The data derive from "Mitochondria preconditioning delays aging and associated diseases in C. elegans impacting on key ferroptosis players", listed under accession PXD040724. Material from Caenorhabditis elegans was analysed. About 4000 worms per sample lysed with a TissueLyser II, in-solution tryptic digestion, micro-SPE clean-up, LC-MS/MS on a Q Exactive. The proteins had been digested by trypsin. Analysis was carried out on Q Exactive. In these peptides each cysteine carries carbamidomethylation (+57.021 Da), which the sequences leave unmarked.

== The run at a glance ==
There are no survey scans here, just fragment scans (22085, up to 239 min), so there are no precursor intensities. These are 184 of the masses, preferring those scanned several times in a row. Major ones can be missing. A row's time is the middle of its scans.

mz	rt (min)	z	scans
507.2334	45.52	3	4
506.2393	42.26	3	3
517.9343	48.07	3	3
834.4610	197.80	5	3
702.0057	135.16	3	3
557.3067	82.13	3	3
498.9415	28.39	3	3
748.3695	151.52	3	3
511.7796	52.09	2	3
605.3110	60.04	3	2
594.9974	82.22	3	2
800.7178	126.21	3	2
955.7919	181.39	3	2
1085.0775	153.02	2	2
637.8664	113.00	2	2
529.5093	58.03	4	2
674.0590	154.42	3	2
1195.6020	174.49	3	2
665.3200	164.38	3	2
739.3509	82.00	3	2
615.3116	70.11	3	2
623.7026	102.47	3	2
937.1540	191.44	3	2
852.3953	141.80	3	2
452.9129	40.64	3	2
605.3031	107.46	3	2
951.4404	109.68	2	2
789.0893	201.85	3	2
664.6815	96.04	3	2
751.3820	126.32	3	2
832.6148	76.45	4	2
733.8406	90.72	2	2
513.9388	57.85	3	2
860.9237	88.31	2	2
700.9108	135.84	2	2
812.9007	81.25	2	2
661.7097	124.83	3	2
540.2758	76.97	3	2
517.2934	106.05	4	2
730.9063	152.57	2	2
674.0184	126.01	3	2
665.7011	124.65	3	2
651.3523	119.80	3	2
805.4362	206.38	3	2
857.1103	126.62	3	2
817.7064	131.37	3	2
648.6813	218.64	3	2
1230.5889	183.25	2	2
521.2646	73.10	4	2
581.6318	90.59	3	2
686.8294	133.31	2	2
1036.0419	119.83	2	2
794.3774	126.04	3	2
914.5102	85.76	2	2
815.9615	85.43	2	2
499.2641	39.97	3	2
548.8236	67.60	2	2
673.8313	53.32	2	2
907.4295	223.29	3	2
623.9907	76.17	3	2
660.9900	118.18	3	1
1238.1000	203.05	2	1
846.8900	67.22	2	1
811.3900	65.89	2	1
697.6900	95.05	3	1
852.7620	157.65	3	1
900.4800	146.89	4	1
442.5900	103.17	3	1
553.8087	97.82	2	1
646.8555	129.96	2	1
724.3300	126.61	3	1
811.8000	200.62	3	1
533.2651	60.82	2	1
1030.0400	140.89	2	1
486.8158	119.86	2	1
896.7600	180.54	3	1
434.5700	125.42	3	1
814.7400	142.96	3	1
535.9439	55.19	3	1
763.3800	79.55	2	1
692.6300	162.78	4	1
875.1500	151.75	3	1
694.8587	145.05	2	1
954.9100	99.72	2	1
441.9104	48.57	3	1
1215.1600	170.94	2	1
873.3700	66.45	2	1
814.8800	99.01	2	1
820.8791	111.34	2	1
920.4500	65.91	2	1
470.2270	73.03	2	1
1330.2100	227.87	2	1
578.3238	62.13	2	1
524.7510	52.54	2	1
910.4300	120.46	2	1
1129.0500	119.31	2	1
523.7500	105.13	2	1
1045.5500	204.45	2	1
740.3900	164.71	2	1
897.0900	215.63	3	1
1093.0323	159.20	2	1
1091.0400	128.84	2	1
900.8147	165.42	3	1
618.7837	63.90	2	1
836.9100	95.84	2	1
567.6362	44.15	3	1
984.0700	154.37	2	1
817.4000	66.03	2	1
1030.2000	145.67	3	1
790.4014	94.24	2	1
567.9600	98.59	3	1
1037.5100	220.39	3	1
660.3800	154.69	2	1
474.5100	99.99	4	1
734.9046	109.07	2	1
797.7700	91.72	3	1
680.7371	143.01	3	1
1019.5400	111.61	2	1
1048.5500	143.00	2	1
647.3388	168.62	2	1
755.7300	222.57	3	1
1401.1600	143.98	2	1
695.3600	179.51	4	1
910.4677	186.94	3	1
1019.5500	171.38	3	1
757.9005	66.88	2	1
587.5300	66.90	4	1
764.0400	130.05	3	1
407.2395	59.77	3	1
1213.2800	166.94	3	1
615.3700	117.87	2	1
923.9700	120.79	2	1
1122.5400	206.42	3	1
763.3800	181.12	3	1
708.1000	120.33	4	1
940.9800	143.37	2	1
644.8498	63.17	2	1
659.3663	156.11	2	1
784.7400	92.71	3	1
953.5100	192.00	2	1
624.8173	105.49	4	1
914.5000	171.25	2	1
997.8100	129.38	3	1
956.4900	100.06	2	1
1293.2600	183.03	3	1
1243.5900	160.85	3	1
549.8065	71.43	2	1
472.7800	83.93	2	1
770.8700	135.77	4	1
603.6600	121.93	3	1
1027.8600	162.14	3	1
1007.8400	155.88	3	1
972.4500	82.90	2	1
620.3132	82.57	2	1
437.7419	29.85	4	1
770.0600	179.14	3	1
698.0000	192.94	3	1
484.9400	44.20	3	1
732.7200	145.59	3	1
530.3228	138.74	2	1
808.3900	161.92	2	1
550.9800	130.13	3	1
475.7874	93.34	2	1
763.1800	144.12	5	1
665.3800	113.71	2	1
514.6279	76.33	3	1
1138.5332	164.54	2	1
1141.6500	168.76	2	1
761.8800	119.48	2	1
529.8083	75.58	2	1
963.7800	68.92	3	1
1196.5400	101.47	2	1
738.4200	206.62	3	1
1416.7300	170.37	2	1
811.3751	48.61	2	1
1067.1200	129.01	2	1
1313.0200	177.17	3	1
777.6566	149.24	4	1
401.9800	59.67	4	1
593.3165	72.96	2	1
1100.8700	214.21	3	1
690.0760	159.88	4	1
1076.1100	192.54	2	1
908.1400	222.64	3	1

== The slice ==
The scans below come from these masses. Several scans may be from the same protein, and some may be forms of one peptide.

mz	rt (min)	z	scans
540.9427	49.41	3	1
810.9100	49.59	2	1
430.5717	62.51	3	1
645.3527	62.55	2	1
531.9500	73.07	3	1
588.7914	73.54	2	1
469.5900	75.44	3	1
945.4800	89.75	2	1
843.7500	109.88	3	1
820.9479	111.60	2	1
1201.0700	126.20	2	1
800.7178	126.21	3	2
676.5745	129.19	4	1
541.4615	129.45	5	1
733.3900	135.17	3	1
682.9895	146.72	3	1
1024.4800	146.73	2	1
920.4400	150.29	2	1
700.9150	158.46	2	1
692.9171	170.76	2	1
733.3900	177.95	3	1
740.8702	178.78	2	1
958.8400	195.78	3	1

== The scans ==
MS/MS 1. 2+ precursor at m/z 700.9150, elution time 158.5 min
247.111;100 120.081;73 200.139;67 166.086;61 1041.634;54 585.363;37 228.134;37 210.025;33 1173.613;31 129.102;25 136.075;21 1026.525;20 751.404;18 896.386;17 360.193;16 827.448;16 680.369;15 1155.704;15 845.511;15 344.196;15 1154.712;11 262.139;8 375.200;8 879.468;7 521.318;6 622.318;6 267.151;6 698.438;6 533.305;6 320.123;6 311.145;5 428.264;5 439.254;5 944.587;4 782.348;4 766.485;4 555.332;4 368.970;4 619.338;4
Ions assigned: y5 585.363 | y6 698.438 | y7 845.511 | y8 944.587 | y9 1041.634 | y9^2 521.318 | y10 1154.712 | b2 247.111 | b3 360.193 | y1-H2O 129.102 | int(PVF) 344.196 | int(PLVE) 439.254 | F immonium 120.081
First choice: VM[Oxidation]LPVFLPLVEK (0.99)
Protein: Importin N-terminal domain-containing protein (imb-3, Q9N5V3)
Probable co-eluting peptide: NIFFQAFSSLAR (2+), giving b2 228.134 | b3 375.200 | y5 533.305 | y6 680.369 | y7 751.404 | y8 879.468

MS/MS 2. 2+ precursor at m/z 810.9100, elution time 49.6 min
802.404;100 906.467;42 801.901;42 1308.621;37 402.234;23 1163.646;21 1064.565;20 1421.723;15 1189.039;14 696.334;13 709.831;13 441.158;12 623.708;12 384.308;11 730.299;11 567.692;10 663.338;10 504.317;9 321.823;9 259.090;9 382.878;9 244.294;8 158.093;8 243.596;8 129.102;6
Ions assigned: y4 402.234 | y9 1064.565 | y10 1163.646 | y12 1421.723 | y1-H2O 129.102 | b4-NH3 441.158 | precursor-H2O^2 801.901 | precursor-NH3^2 802.404 | int(EE) 259.090
First choice: QAEEVYEKIEGPTK (0.90)
Protein: Importin N-terminal domain-containing protein (imb-3, Q9N5V3)

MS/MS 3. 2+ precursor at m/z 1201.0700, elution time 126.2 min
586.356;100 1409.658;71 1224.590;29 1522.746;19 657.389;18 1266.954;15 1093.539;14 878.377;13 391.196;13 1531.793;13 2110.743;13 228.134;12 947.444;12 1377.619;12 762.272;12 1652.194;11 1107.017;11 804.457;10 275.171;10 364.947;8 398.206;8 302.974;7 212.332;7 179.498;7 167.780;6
Ions assigned: y2 275.171 | y5 586.356 | y6 657.389 | y7 804.457 | y10 1093.539 | y11 1224.590 | y13 1409.658 | y14 1522.746 | b2 228.134 | b3 391.196 | b8 878.377
First choice: VQYAACNAIGQMSSDFAPTLQK as its M+1 isotope (0.90)
Protein: Importin N-terminal domain-containing protein (imb-3, Q9N5V3)

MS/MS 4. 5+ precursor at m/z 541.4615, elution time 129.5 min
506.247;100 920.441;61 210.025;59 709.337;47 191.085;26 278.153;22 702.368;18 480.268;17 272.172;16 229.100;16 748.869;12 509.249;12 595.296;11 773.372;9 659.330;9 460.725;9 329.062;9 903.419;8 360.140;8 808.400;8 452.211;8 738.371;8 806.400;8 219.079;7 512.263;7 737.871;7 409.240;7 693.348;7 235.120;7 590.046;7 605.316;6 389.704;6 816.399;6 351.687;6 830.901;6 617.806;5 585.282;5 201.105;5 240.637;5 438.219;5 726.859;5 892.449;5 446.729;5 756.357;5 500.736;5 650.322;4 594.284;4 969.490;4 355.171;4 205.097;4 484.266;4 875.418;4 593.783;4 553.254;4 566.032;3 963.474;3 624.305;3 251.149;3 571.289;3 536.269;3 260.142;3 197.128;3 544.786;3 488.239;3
Ions assigned: y2 272.172 | y4 480.268 | y4^2 240.637 | y5 595.296 | y6 709.337 | y6^2 355.171 | y7 808.400 | y10^2 593.783 | y11^2 650.322 | b2 219.079 | a2 191.085 | y10^2 isotope 594.284
First choice: SMEPHIEQIMAHITNYVNDAHPR (0.90)
Protein: Importin N-terminal domain-containing protein (imb-3, Q9N5V3)
Probable co-eluting peptide: FGGLHFFNPVPMMK (3+), giving b2 205.097 | y2 278.153 | y4 506.247 | b5 512.263 | y5 605.316 | b6 659.330 | y6 702.368 | b7 806.400 | b8 920.441 | y8 963.474

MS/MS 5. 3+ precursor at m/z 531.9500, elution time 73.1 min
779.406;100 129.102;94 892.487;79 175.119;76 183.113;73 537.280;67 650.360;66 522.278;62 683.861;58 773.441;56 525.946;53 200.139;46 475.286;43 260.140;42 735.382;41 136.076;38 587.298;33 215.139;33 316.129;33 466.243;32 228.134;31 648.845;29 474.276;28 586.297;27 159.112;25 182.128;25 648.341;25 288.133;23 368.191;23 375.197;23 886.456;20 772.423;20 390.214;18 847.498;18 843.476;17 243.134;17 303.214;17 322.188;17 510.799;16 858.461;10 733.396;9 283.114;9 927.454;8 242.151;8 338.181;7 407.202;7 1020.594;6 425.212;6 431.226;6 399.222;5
Ions assigned: y1 175.119 | y2 338.181 | y3 466.243 | y4 537.280 | y5 650.360 | y6 779.406 | y7 892.487 | y8 1020.594 | y8^2 510.799 | y11^2 648.341 | y12^2 683.861 | y13^2 733.396 | b2 228.134 | b5-H2O 425.212 | b8-H2O^2 399.222 | b9-NH3 927.454 | a2 200.139 | precursor-H2O^3 525.946 | int(LE-CO) 215.139 | int(LE) 243.134 | Y immonium 136.076 | y11^2 isotope 648.845
First choice: QVAGSMKLELAQYR (0.99)
Protein: ATP synthase subunit alpha, mitochondrial (atp-1, Q9XXK1)

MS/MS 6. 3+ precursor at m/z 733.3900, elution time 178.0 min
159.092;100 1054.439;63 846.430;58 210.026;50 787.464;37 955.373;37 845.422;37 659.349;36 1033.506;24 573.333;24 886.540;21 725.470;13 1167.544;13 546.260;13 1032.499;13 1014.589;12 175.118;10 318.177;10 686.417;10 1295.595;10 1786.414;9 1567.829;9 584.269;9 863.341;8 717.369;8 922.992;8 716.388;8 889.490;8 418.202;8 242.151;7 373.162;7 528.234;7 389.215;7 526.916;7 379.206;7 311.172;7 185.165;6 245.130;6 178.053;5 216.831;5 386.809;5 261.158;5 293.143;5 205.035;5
Ions assigned: y2 261.158 | y3 318.177 | y4 389.215 | y6 573.333 | y7 686.417 | y8 787.464 | y9 886.540 | y10 1014.589 | b8-NH3 955.373 | b9-NH3 1054.439 | b10-NH3 1167.544 | b10-NH3^2 584.269 | b11-NH3 1295.595 | int(IAG) 242.151
First choice: CLNTHMSQVLQVTLAIAGNK (0.90)
Protein: Importin N-terminal domain-containing protein (imb-3, Q9N5V3)

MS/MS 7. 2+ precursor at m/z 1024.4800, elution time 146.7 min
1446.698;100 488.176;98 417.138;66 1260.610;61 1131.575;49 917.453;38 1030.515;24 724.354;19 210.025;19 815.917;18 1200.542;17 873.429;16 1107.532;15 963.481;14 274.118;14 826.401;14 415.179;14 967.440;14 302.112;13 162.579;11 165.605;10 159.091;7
Ions assigned: y7 917.453 | y8 1030.515 | y9 1131.575 | y10 1260.610 | y11 1446.698 | y13^2 815.917 | y14^2 873.429 | b2 302.112 | b3 417.138 | b4 488.176 | a2 274.118 | W immonium 159.091
First choice: DWDAIWETLNEENKQR as its M+1 isotope (0.99)
Protein: Importin N-terminal domain-containing protein (imb-3, Q9N5V3)

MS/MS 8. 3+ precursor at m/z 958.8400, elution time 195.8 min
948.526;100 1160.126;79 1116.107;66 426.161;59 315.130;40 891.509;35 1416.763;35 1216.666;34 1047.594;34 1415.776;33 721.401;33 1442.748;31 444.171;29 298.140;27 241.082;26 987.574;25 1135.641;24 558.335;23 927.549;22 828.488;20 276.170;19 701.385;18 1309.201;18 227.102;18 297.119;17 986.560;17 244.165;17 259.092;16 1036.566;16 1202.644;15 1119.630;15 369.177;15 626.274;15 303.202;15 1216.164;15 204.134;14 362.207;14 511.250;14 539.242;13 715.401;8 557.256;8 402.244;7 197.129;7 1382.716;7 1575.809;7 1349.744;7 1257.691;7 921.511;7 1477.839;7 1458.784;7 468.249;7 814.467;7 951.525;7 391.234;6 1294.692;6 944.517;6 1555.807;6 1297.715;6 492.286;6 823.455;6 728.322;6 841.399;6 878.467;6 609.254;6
Ions assigned: y2 244.165 | y3 391.234 | y4 492.286 | y10 1135.641 | y12 1349.744 | y13 1477.839 | y20^2 1116.107 | y22^2 1216.164 | b2 259.092 | b4 444.171 | b5 557.256 | y17-NH3^2 944.517 | b2-H2O 241.082 | b4-H2O 426.161 | b5-H2O 539.242 | b6-H2O 626.274 | int(EGQ-H2O) 297.119 | int(EGQ) 315.130 | y22^2 isotope 1216.666
First choice: EEGQISPQTDAQLKDVVVNFLATFKP (0.90)
Protein: ATP synthase subunit alpha, mitochondrial (atp-1, Q9XXK1)

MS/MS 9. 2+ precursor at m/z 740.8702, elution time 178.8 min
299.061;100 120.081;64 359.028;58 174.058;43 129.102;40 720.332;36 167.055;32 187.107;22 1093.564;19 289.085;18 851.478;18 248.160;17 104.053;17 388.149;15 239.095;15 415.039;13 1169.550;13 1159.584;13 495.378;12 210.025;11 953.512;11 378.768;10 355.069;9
Ions assigned: y2 248.160 | y7 851.478 | b1 174.058 | b2 289.085 | b3 388.149 | y1-H2O 129.102 | M immonium 104.053 | F immonium 120.081
First choice: [Acetyl]-MDVNQFTELITK (0.90)
Protein: Importin N-terminal domain-containing protein (imb-3, Q9N5V3)

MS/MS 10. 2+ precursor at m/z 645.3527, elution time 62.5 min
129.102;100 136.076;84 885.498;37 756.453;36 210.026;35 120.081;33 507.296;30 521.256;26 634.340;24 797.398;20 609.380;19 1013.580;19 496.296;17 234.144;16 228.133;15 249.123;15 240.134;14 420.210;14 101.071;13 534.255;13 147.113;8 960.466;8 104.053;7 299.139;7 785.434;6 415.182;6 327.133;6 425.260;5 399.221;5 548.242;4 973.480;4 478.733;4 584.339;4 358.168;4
Ions assigned: y3 425.260 | y4 496.296 | y5 609.380 | y6 756.453 | y7 885.498 | y8 1013.580 | y8^2 507.296 | b4 534.255 | a2 249.123 | F immonium 120.081
First choice: FEKEFLAHLR (0.99)
Protein: ATP synthase subunit alpha, mitochondrial (atp-1, Q9XXK1)
Probable co-eluting peptide: MKENQTQIYYITGESK (3+), giving y1 147.113 | y2 234.144 | y4 420.210 | y5 521.256 | y6 634.340 | y7 797.398 | y8 960.466 | b8 973.480

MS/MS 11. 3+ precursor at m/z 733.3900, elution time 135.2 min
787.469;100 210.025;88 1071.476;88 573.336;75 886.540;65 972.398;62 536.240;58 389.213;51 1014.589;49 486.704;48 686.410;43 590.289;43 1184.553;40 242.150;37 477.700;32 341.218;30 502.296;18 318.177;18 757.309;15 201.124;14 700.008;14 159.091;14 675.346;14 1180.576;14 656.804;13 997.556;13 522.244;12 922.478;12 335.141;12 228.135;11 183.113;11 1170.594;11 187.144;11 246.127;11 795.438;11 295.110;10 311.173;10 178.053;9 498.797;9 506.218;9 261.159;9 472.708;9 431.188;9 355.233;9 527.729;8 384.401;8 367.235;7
Same precursor as scan 6, but 43 min earlier. Shared peaks include scan 6's y2, y3, y4, y6, y7, y8, y9 and y10.
Ions assigned: y2 261.159 | y3 318.177 | y4 389.213 | y5 502.296 | y6 573.336 | y7 686.410 | y8 787.469 | y9 886.540 | y10 1014.589 | b6 757.309 | b8 972.398 | b8^2 486.704 | b9 1071.476 | b9^2 536.240 | b10 1184.553 | b11^2 656.804 | y10-NH3 997.556 | y10-H2O^2 498.797 | b8-H2O^2 477.700 | b9-NH3^2 527.729 | a2 246.127 | int(VT-H2O) 183.113 | int(VT) 201.124 | int(LN) 228.135 | int(LQ) 242.150 | int(QVL) 341.218
First choice: CLNTHMSQVLQVTLAIAGNK (0.99)
Protein: Importin N-terminal domain-containing protein (imb-3, Q9N5V3)

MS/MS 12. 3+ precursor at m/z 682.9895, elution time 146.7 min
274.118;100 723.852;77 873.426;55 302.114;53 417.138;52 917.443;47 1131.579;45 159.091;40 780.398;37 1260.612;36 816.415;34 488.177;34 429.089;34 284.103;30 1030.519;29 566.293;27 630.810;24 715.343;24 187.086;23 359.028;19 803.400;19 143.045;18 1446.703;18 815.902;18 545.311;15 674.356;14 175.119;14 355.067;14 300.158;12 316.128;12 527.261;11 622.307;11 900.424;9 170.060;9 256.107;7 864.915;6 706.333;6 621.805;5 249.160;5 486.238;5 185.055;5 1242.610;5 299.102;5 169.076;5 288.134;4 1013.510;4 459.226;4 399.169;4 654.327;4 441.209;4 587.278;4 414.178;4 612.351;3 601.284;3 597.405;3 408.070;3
Ions assigned: y1 175.119 | y4 545.311 | y5 674.356 | y6 803.400 | y7 917.443 | y7^2 459.226 | y8 1030.519 | y9 1131.579 | y9^2 566.293 | y10 1260.612 | y10^2 630.810 | y11 1446.703 | y11^2 723.852 | y12^2 780.398 | y13^2 815.902 | y14^2 873.426 | b2 302.114 | b3 417.138 | b4 488.177 | y7-NH3 900.424 | y8-NH3 1013.510 | y10-H2O 1242.610 | y10-H2O^2 621.805 | y10-NH3^2 622.307 | y11-NH3^2 715.343 | y14-NH3^2 864.915 | b2-H2O 284.103 | a2 274.118 | int(WE-CO) 288.134 | int(WE) 316.128 | W immonium 159.091
First choice: DWDAIWETLNEENKQR (0.99)
Protein: Importin N-terminal domain-containing protein (imb-3, Q9N5V3)

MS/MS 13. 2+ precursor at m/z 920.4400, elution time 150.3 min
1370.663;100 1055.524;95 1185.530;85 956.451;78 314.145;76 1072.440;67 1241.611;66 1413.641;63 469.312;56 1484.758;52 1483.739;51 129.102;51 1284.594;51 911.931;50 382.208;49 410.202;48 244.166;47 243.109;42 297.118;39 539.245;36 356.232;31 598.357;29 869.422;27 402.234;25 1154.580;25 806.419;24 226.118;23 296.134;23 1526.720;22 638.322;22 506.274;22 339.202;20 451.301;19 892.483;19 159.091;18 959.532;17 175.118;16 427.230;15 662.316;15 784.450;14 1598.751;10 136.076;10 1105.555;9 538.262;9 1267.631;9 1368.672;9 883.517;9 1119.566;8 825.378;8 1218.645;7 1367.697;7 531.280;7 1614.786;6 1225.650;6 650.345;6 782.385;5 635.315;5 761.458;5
Ions assigned: y2 244.166 | y4 402.234 | y5 531.280 | y6 662.316 | y7 825.378 | y9 1072.440 | y10 1185.530 | y11 1284.594 | y12 1413.641 | y13 1526.720 | b2 243.109 | b3 314.145 | b4 427.230 | y1-H2O 129.102 | b3-H2O 296.134 | b3-NH3 297.118 | b4-NH3 410.202 | b5-H2O 538.262 | b5-NH3 539.245 | Y immonium 136.076
First choice: QNAIEVICSYMESAPK (0.99)
Protein: Importin N-terminal domain-containing protein (imb-3, Q9N5V3)
Probable co-eluting peptide: LNKLESVVSSFESIMR (2+), giving y1 175.118 | b3 356.232 | b4 469.312 | y4 506.274 | b5 598.357 | y5 635.315 | y6 782.385 | b7 784.450 | y7 869.422 | b8 883.517 | y8 956.451 | y9 1055.524 | y10 1154.580 | y11 1241.611 | y12 1370.663 | y13 1483.739

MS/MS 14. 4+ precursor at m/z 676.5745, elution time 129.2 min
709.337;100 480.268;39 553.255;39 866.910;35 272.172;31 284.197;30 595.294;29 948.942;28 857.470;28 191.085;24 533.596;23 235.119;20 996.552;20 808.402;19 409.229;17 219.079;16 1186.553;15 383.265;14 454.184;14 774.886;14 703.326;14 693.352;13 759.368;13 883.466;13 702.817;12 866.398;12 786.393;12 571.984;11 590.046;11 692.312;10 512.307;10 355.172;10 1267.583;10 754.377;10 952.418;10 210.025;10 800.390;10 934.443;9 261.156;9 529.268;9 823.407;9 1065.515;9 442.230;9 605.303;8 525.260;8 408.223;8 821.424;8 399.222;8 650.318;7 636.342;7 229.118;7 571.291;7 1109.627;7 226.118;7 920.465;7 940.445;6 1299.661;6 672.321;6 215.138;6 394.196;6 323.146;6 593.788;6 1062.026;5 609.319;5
Same neutral mass as scan 4, at another charge and at about the same time. The peaks in common include scan 4's y2, y4, y5, y6, y6^2, y7, y10^2 and y11^2.
Ions assigned: y2 272.172 | y3 409.229 | y4 480.268 | y5 595.294 | y6 709.337 | y6^2 355.172 | y7 808.402 | y10 1186.553 | y10^2 593.788 | y11 1299.661 | y11^2 650.318 | y13^2 754.377 | b2 219.079 | b8 952.418 | b9 1065.515 | b11 1267.583 | b12^2 702.817 | b13^2 759.368 | b15^2 866.910 | y6-NH3 692.312 | a2 191.085 | precursor-NH3^4 672.321 | int(IT) 215.138 | int(PH) 235.119 | int(PHIEQ) 605.303
First choice: SMEPHIEQIMAHITNYVNDAHPR (0.99)
Protein: Importin N-terminal domain-containing protein (imb-3, Q9N5V3)

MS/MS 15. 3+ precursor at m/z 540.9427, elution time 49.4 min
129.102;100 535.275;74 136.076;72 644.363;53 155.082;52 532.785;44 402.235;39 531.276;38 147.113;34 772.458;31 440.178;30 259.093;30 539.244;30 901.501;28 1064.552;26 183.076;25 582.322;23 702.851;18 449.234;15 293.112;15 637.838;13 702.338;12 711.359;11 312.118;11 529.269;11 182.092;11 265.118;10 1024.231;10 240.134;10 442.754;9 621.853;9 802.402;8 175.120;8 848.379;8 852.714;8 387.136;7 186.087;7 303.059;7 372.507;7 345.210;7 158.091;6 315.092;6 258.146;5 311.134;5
Ions assigned: y1 147.113 | y3 345.210 | y4 402.235 | y5 531.276 | y6 644.363 | y7 772.458 | y8 901.501 | y9 1064.552 | y9^2 532.785 | y10^2 582.322 | y12^2 711.359 | y1-H2O 129.102 | y11-H2O^2 637.838 | y12-NH3^2 702.851 | b2-H2O 182.092 | b2-NH3 183.076 | b3-H2O 311.134 | b3-NH3 312.118 | b4-H2O 440.178 | b5-H2O 539.244 | precursor-NH3^3 535.275 | int(GP) 155.082 | int(EK-H2O) 240.134 | int(EK) 258.146 | int(EE) 259.093 | int(YE-CO) 265.118 | int(YE) 293.112 | Y immonium 136.076
First choice: QAEEVYEKIEGPTK (0.99)
Protein: Importin N-terminal domain-containing protein (imb-3, Q9N5V3)

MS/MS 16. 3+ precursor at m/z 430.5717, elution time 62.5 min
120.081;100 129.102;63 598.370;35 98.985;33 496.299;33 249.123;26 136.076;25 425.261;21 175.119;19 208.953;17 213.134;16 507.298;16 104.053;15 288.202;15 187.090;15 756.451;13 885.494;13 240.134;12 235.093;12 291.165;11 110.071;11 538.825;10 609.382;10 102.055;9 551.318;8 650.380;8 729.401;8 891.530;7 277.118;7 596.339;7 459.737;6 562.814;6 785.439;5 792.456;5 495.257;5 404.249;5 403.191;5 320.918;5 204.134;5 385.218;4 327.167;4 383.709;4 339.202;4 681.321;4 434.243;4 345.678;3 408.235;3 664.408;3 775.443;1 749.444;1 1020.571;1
Same neutral mass as scan 10, in a different charge state and at about the same time. The peaks in common include that scan's y3, y4, y5, y6, y7 and y8^2.
Ions assigned: y1 175.119 | y2 288.202 | y3 425.261 | y3^2 213.134 | y4 496.299 | y5 609.382 | y6 756.451 | y7 885.494 | y8^2 507.298 | b2 277.118 | b5 681.321 | y3-NH3 408.235 | y7-H2O^2 434.243 | y9-H2O^2 562.814 | a2 249.123 | E immonium 102.055 | H immonium 110.071 | F immonium 120.081
First choice: FEKEFLAHLR (0.99)
Protein: ATP synthase subunit alpha, mitochondrial (atp-1, Q9XXK1)

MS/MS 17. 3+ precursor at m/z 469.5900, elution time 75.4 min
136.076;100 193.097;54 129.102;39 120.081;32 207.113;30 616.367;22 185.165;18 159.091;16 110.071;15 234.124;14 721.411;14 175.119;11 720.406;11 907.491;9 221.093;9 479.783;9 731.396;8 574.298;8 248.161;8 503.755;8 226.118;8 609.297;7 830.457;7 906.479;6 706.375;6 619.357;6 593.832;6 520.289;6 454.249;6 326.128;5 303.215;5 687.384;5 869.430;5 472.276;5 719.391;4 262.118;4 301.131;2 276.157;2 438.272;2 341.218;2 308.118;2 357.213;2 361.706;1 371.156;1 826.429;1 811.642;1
Ions assigned: y2 248.161 | y6 616.367 | y7 731.396 | y8 830.457 | y9^2 479.783 | y11^2 593.832 | b2 221.093 | y1-H2O 129.102 | a2 193.097 | int(LDK) 357.213 | int(DPSA) 371.156 | Y immonium 136.076
First choice: GYLDKVDPSAITK (0.99)
Protein: ATP synthase subunit alpha, mitochondrial (atp-1, Q9XXK1)

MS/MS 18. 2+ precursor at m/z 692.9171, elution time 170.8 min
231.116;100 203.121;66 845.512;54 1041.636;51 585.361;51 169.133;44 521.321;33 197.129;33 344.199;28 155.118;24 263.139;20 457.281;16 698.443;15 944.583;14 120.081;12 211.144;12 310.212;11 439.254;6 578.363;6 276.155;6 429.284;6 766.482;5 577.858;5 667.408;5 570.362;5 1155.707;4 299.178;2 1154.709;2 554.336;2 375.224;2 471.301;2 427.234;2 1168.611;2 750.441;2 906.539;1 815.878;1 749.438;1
Relative to scan 1, the neutral mass is about 16.00 Da lighter. Recurring here: scan 1's y5, y6, y7, y8, y9, y9^2 and y10. Moved by the same mass: scan 1's b2 to 231.116, b3 to 344.199.
Ions assigned: y2 276.155 | y3 375.224 | y5 585.361 | y6 698.443 | y7 845.512 | y8 944.583 | y9 1041.636 | y9^2 521.321 | y10 1154.709 | y10^2 577.858 | b2 231.116 | b3 344.199 | a2 203.121 | int(PV-CO) 169.133 | int(PV) 197.129 | int(LP) 211.144 | int(LPV) 310.212 | int(PLVE) 439.254 | int(LPVF) 457.281 | int(PVFLP) 554.336 | F immonium 120.081 | y10^2 isotope 578.363
First choice: VMLPVFLPLVEK (0.99)
Protein: Importin N-terminal domain-containing protein (imb-3, Q9N5V3)

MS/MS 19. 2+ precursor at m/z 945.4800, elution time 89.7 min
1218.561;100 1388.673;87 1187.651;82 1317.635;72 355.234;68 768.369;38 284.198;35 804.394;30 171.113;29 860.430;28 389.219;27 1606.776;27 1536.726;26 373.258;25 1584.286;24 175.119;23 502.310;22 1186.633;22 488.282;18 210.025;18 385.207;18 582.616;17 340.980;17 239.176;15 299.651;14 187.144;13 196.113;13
Ions assigned: y1 175.119 | y3 373.258 | y4 488.282 | y10 1218.561 | y11 1317.635 | y12 1388.673 | y13^2 768.369 | y14 1606.776 | y15^2 860.430 | b2 171.113 | b3 284.198 | b4 355.234 | b5 502.310 | int(AFAV) 389.219
First choice: AVIAFAVDNDEEKDVVR (0.99)
Protein: Importin N-terminal domain-containing protein (imb-3, Q9N5V3)

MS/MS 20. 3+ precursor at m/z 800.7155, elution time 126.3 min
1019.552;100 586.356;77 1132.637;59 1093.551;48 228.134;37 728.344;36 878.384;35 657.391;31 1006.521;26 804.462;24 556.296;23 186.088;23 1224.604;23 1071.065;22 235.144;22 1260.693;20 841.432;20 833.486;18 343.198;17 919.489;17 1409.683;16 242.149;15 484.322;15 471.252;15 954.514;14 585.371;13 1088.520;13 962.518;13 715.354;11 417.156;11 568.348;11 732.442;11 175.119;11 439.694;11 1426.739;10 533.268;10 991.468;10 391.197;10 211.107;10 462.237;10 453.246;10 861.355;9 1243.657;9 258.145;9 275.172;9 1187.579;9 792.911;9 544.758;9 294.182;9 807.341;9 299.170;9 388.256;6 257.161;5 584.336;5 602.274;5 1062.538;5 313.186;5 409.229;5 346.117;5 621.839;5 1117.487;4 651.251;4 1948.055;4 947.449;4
Ions assigned: y2 275.172 | y3 388.256 | y5 586.356 | y6 657.391 | y7 804.462 | y8 919.489 | y9 1006.521 | y10 1093.551 | y11 1224.604 | y13 1409.683 | b2 228.134 | b3 391.197 | b4 462.237 | b5 533.268 | b7 807.341 | b8 878.384 | b9 991.468 | y2-H2O 257.161 | y2-NH3 258.145 | y5-H2O 568.348 | b2-NH3 211.107 | b8-NH3 861.355 | int(NA) 186.088 | int(LQ) 242.149 | int(NAI) 299.170 | int(TLQ) 343.198 | int(ACN) 346.117 | int(AACN) 417.156
First choice: VQYAACNAIGQMSSDFAPTLQK (0.99)
Protein: Importin N-terminal domain-containing protein (imb-3, Q9N5V3)

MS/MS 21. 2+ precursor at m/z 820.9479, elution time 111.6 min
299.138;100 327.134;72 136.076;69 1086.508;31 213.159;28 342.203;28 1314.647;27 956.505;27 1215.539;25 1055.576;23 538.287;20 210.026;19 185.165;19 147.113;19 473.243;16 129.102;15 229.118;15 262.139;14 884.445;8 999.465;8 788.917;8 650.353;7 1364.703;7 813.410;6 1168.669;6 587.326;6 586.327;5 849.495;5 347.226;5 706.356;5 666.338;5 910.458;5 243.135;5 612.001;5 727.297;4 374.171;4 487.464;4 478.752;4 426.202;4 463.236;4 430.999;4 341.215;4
Ions assigned: y1 147.113 | y3 347.226 | y8 956.505 | y8^2 478.752 | y9 1055.576 | y10 1168.669 | y11^2 650.353 | b2 213.159 | b3 342.203 | b4 473.243 | b5 586.327 | y1-H2O 129.102 | y12-NH3^2 706.356 | a2 185.165
First choice: VLEMIVHETELSIK (0.99)
Protein: Importin N-terminal domain-containing protein (imb-3, Q9N5V3)
Probable co-eluting peptide: YYVESDAFQYIDK (2+), giving y2 262.139 | b2 327.134 | b3 426.202 | y4 538.287 | y6 813.410 | y7 884.445 | y9 1086.508

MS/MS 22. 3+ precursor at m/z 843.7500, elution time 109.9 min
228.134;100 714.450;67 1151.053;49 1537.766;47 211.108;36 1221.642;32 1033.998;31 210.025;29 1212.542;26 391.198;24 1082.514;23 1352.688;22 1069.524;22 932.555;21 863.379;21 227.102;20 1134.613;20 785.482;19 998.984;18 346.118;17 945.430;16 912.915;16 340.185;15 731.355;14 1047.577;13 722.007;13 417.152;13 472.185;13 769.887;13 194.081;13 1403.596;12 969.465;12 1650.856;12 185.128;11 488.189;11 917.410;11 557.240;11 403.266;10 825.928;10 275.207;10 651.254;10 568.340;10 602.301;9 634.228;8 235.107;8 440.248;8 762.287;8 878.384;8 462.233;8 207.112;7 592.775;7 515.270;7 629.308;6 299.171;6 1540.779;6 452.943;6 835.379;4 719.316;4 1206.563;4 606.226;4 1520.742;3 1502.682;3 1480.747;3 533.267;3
Ions assigned: y2 275.207 | y3 403.266 | y6 714.450 | y7 785.482 | y8 932.555 | y9 1047.577 | y10 1134.613 | y11 1221.642 | y12 1352.688 | y13 1480.747 | y14 1537.766 | y15 1650.856 | y15^2 825.928 | y19^2 1033.998 | y20^2 1069.524 | y21^2 1151.053 | b2 228.134 | b3 391.198 | b4 462.233 | b5 533.267 | b8 878.384 | y14-NH3 1520.742 | y22-NH3^2 1206.563 | b2-NH3 211.108 | int(AI) 185.128 | int(YA-CO) 207.112 | int(YA) 235.107 | int(NAI) 299.171 | int(ACN) 346.118 | int(AACN) 417.152 | int(PTLQ) 440.248 | int(PTLQK) 568.340
First choice: VQYAACNAIGQMSSDFAPTLQKK as its M+1 isotope (0.99)
Protein: Importin N-terminal domain-containing protein (imb-3, Q9N5V3)

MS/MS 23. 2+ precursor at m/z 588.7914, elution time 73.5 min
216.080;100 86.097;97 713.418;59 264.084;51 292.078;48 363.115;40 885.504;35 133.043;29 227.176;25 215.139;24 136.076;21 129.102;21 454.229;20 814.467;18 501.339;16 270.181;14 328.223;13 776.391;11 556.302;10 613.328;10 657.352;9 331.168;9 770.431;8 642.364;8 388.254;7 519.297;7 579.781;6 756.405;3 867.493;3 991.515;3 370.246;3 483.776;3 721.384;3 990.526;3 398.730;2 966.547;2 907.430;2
Ions assigned: y3 388.254 | y4 501.339 | y6 713.418 | y7 814.467 | y8 885.504 | b2 292.078 | b3 363.115 | y1-H2O 129.102 | y3-H2O 370.246 | y7-H2O^2 398.730 | y8-H2O 867.493 | a1 133.043 | a2 264.084 | precursor-H2O^2 579.781 | int(PDLQ) 454.229 | L/I immonium 86.097
First choice: CMATPDLQIK (0.99)
Protein: Importin N-terminal domain-containing protein (imb-3, Q9N5V3)
Probable co-eluting peptide: IAGYITHLMR (2+), giving y4 556.302 | y5 657.352 | b7 756.405 | y6 770.431

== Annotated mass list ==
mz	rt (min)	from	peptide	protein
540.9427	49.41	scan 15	QAEEVYEKIEGPTK	imb-3
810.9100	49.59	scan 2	QAEEVYEKIEGPTK	imb-3
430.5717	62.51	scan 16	FEKEFLAHLR	atp-1
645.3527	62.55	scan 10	FEKEFLAHLR	atp-1
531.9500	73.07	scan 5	QVAGSMKLELAQYR	atp-1
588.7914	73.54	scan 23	CMATPDLQIK	imb-3
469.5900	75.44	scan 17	GYLDKVDPSAITK	atp-1
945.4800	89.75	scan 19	AVIAFAVDNDEEKDVVR	imb-3
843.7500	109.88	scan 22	VQYAACNAIGQMSSDFAPTLQKK as its M+1 isotope	imb-3
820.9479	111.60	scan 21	VLEMIVHETELSIK	imb-3
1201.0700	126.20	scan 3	VQYAACNAIGQMSSDFAPTLQK as its M+1 isotope	imb-3
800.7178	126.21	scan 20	VQYAACNAIGQMSSDFAPTLQK	imb-3
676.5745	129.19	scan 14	SMEPHIEQIMAHITNYVNDAHPR	imb-3
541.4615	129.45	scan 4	SMEPHIEQIMAHITNYVNDAHPR	imb-3
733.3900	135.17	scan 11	CLNTHMSQVLQVTLAIAGNK	imb-3
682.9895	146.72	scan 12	DWDAIWETLNEENKQR	imb-3
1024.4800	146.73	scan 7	DWDAIWETLNEENKQR as its M+1 isotope	imb-3
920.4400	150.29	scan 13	QNAIEVICSYMESAPK	imb-3
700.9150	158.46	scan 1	VM[Oxidation]LPVFLPLVEK	imb-3
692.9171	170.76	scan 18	VMLPVFLPLVEK	imb-3
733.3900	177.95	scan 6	CLNTHMSQVLQVTLAIAGNK	imb-3
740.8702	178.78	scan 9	[Acetyl]-MDVNQFTELITK	imb-3
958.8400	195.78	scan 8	EEGQISPQTDAQLKDVVVNFLATFKP	atp-1

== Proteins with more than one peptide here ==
- Scans 1, 2, 3, 4, 6, 7, 9, 11, 12, 13, 14, 15, 18, 19, 20, 21, 22 and 23: 12 peptides of Importin N-terminal domain-containing protein (imb-3, Q9N5V3). These scans cover residues 1-12, 23-36, 68-83, 88-101, 175-184, 190-206, 245-264, 272-287, 351-362 and 389-434 of its 1092 residues.
- Scans 5, 8, 10, 16 and 17: 4 peptides of ATP synthase subunit alpha, mitochondrial (atp-1, Q9XXK1). These scans cover residues 413-426, 479-501 and 513-538 of its 538 residues.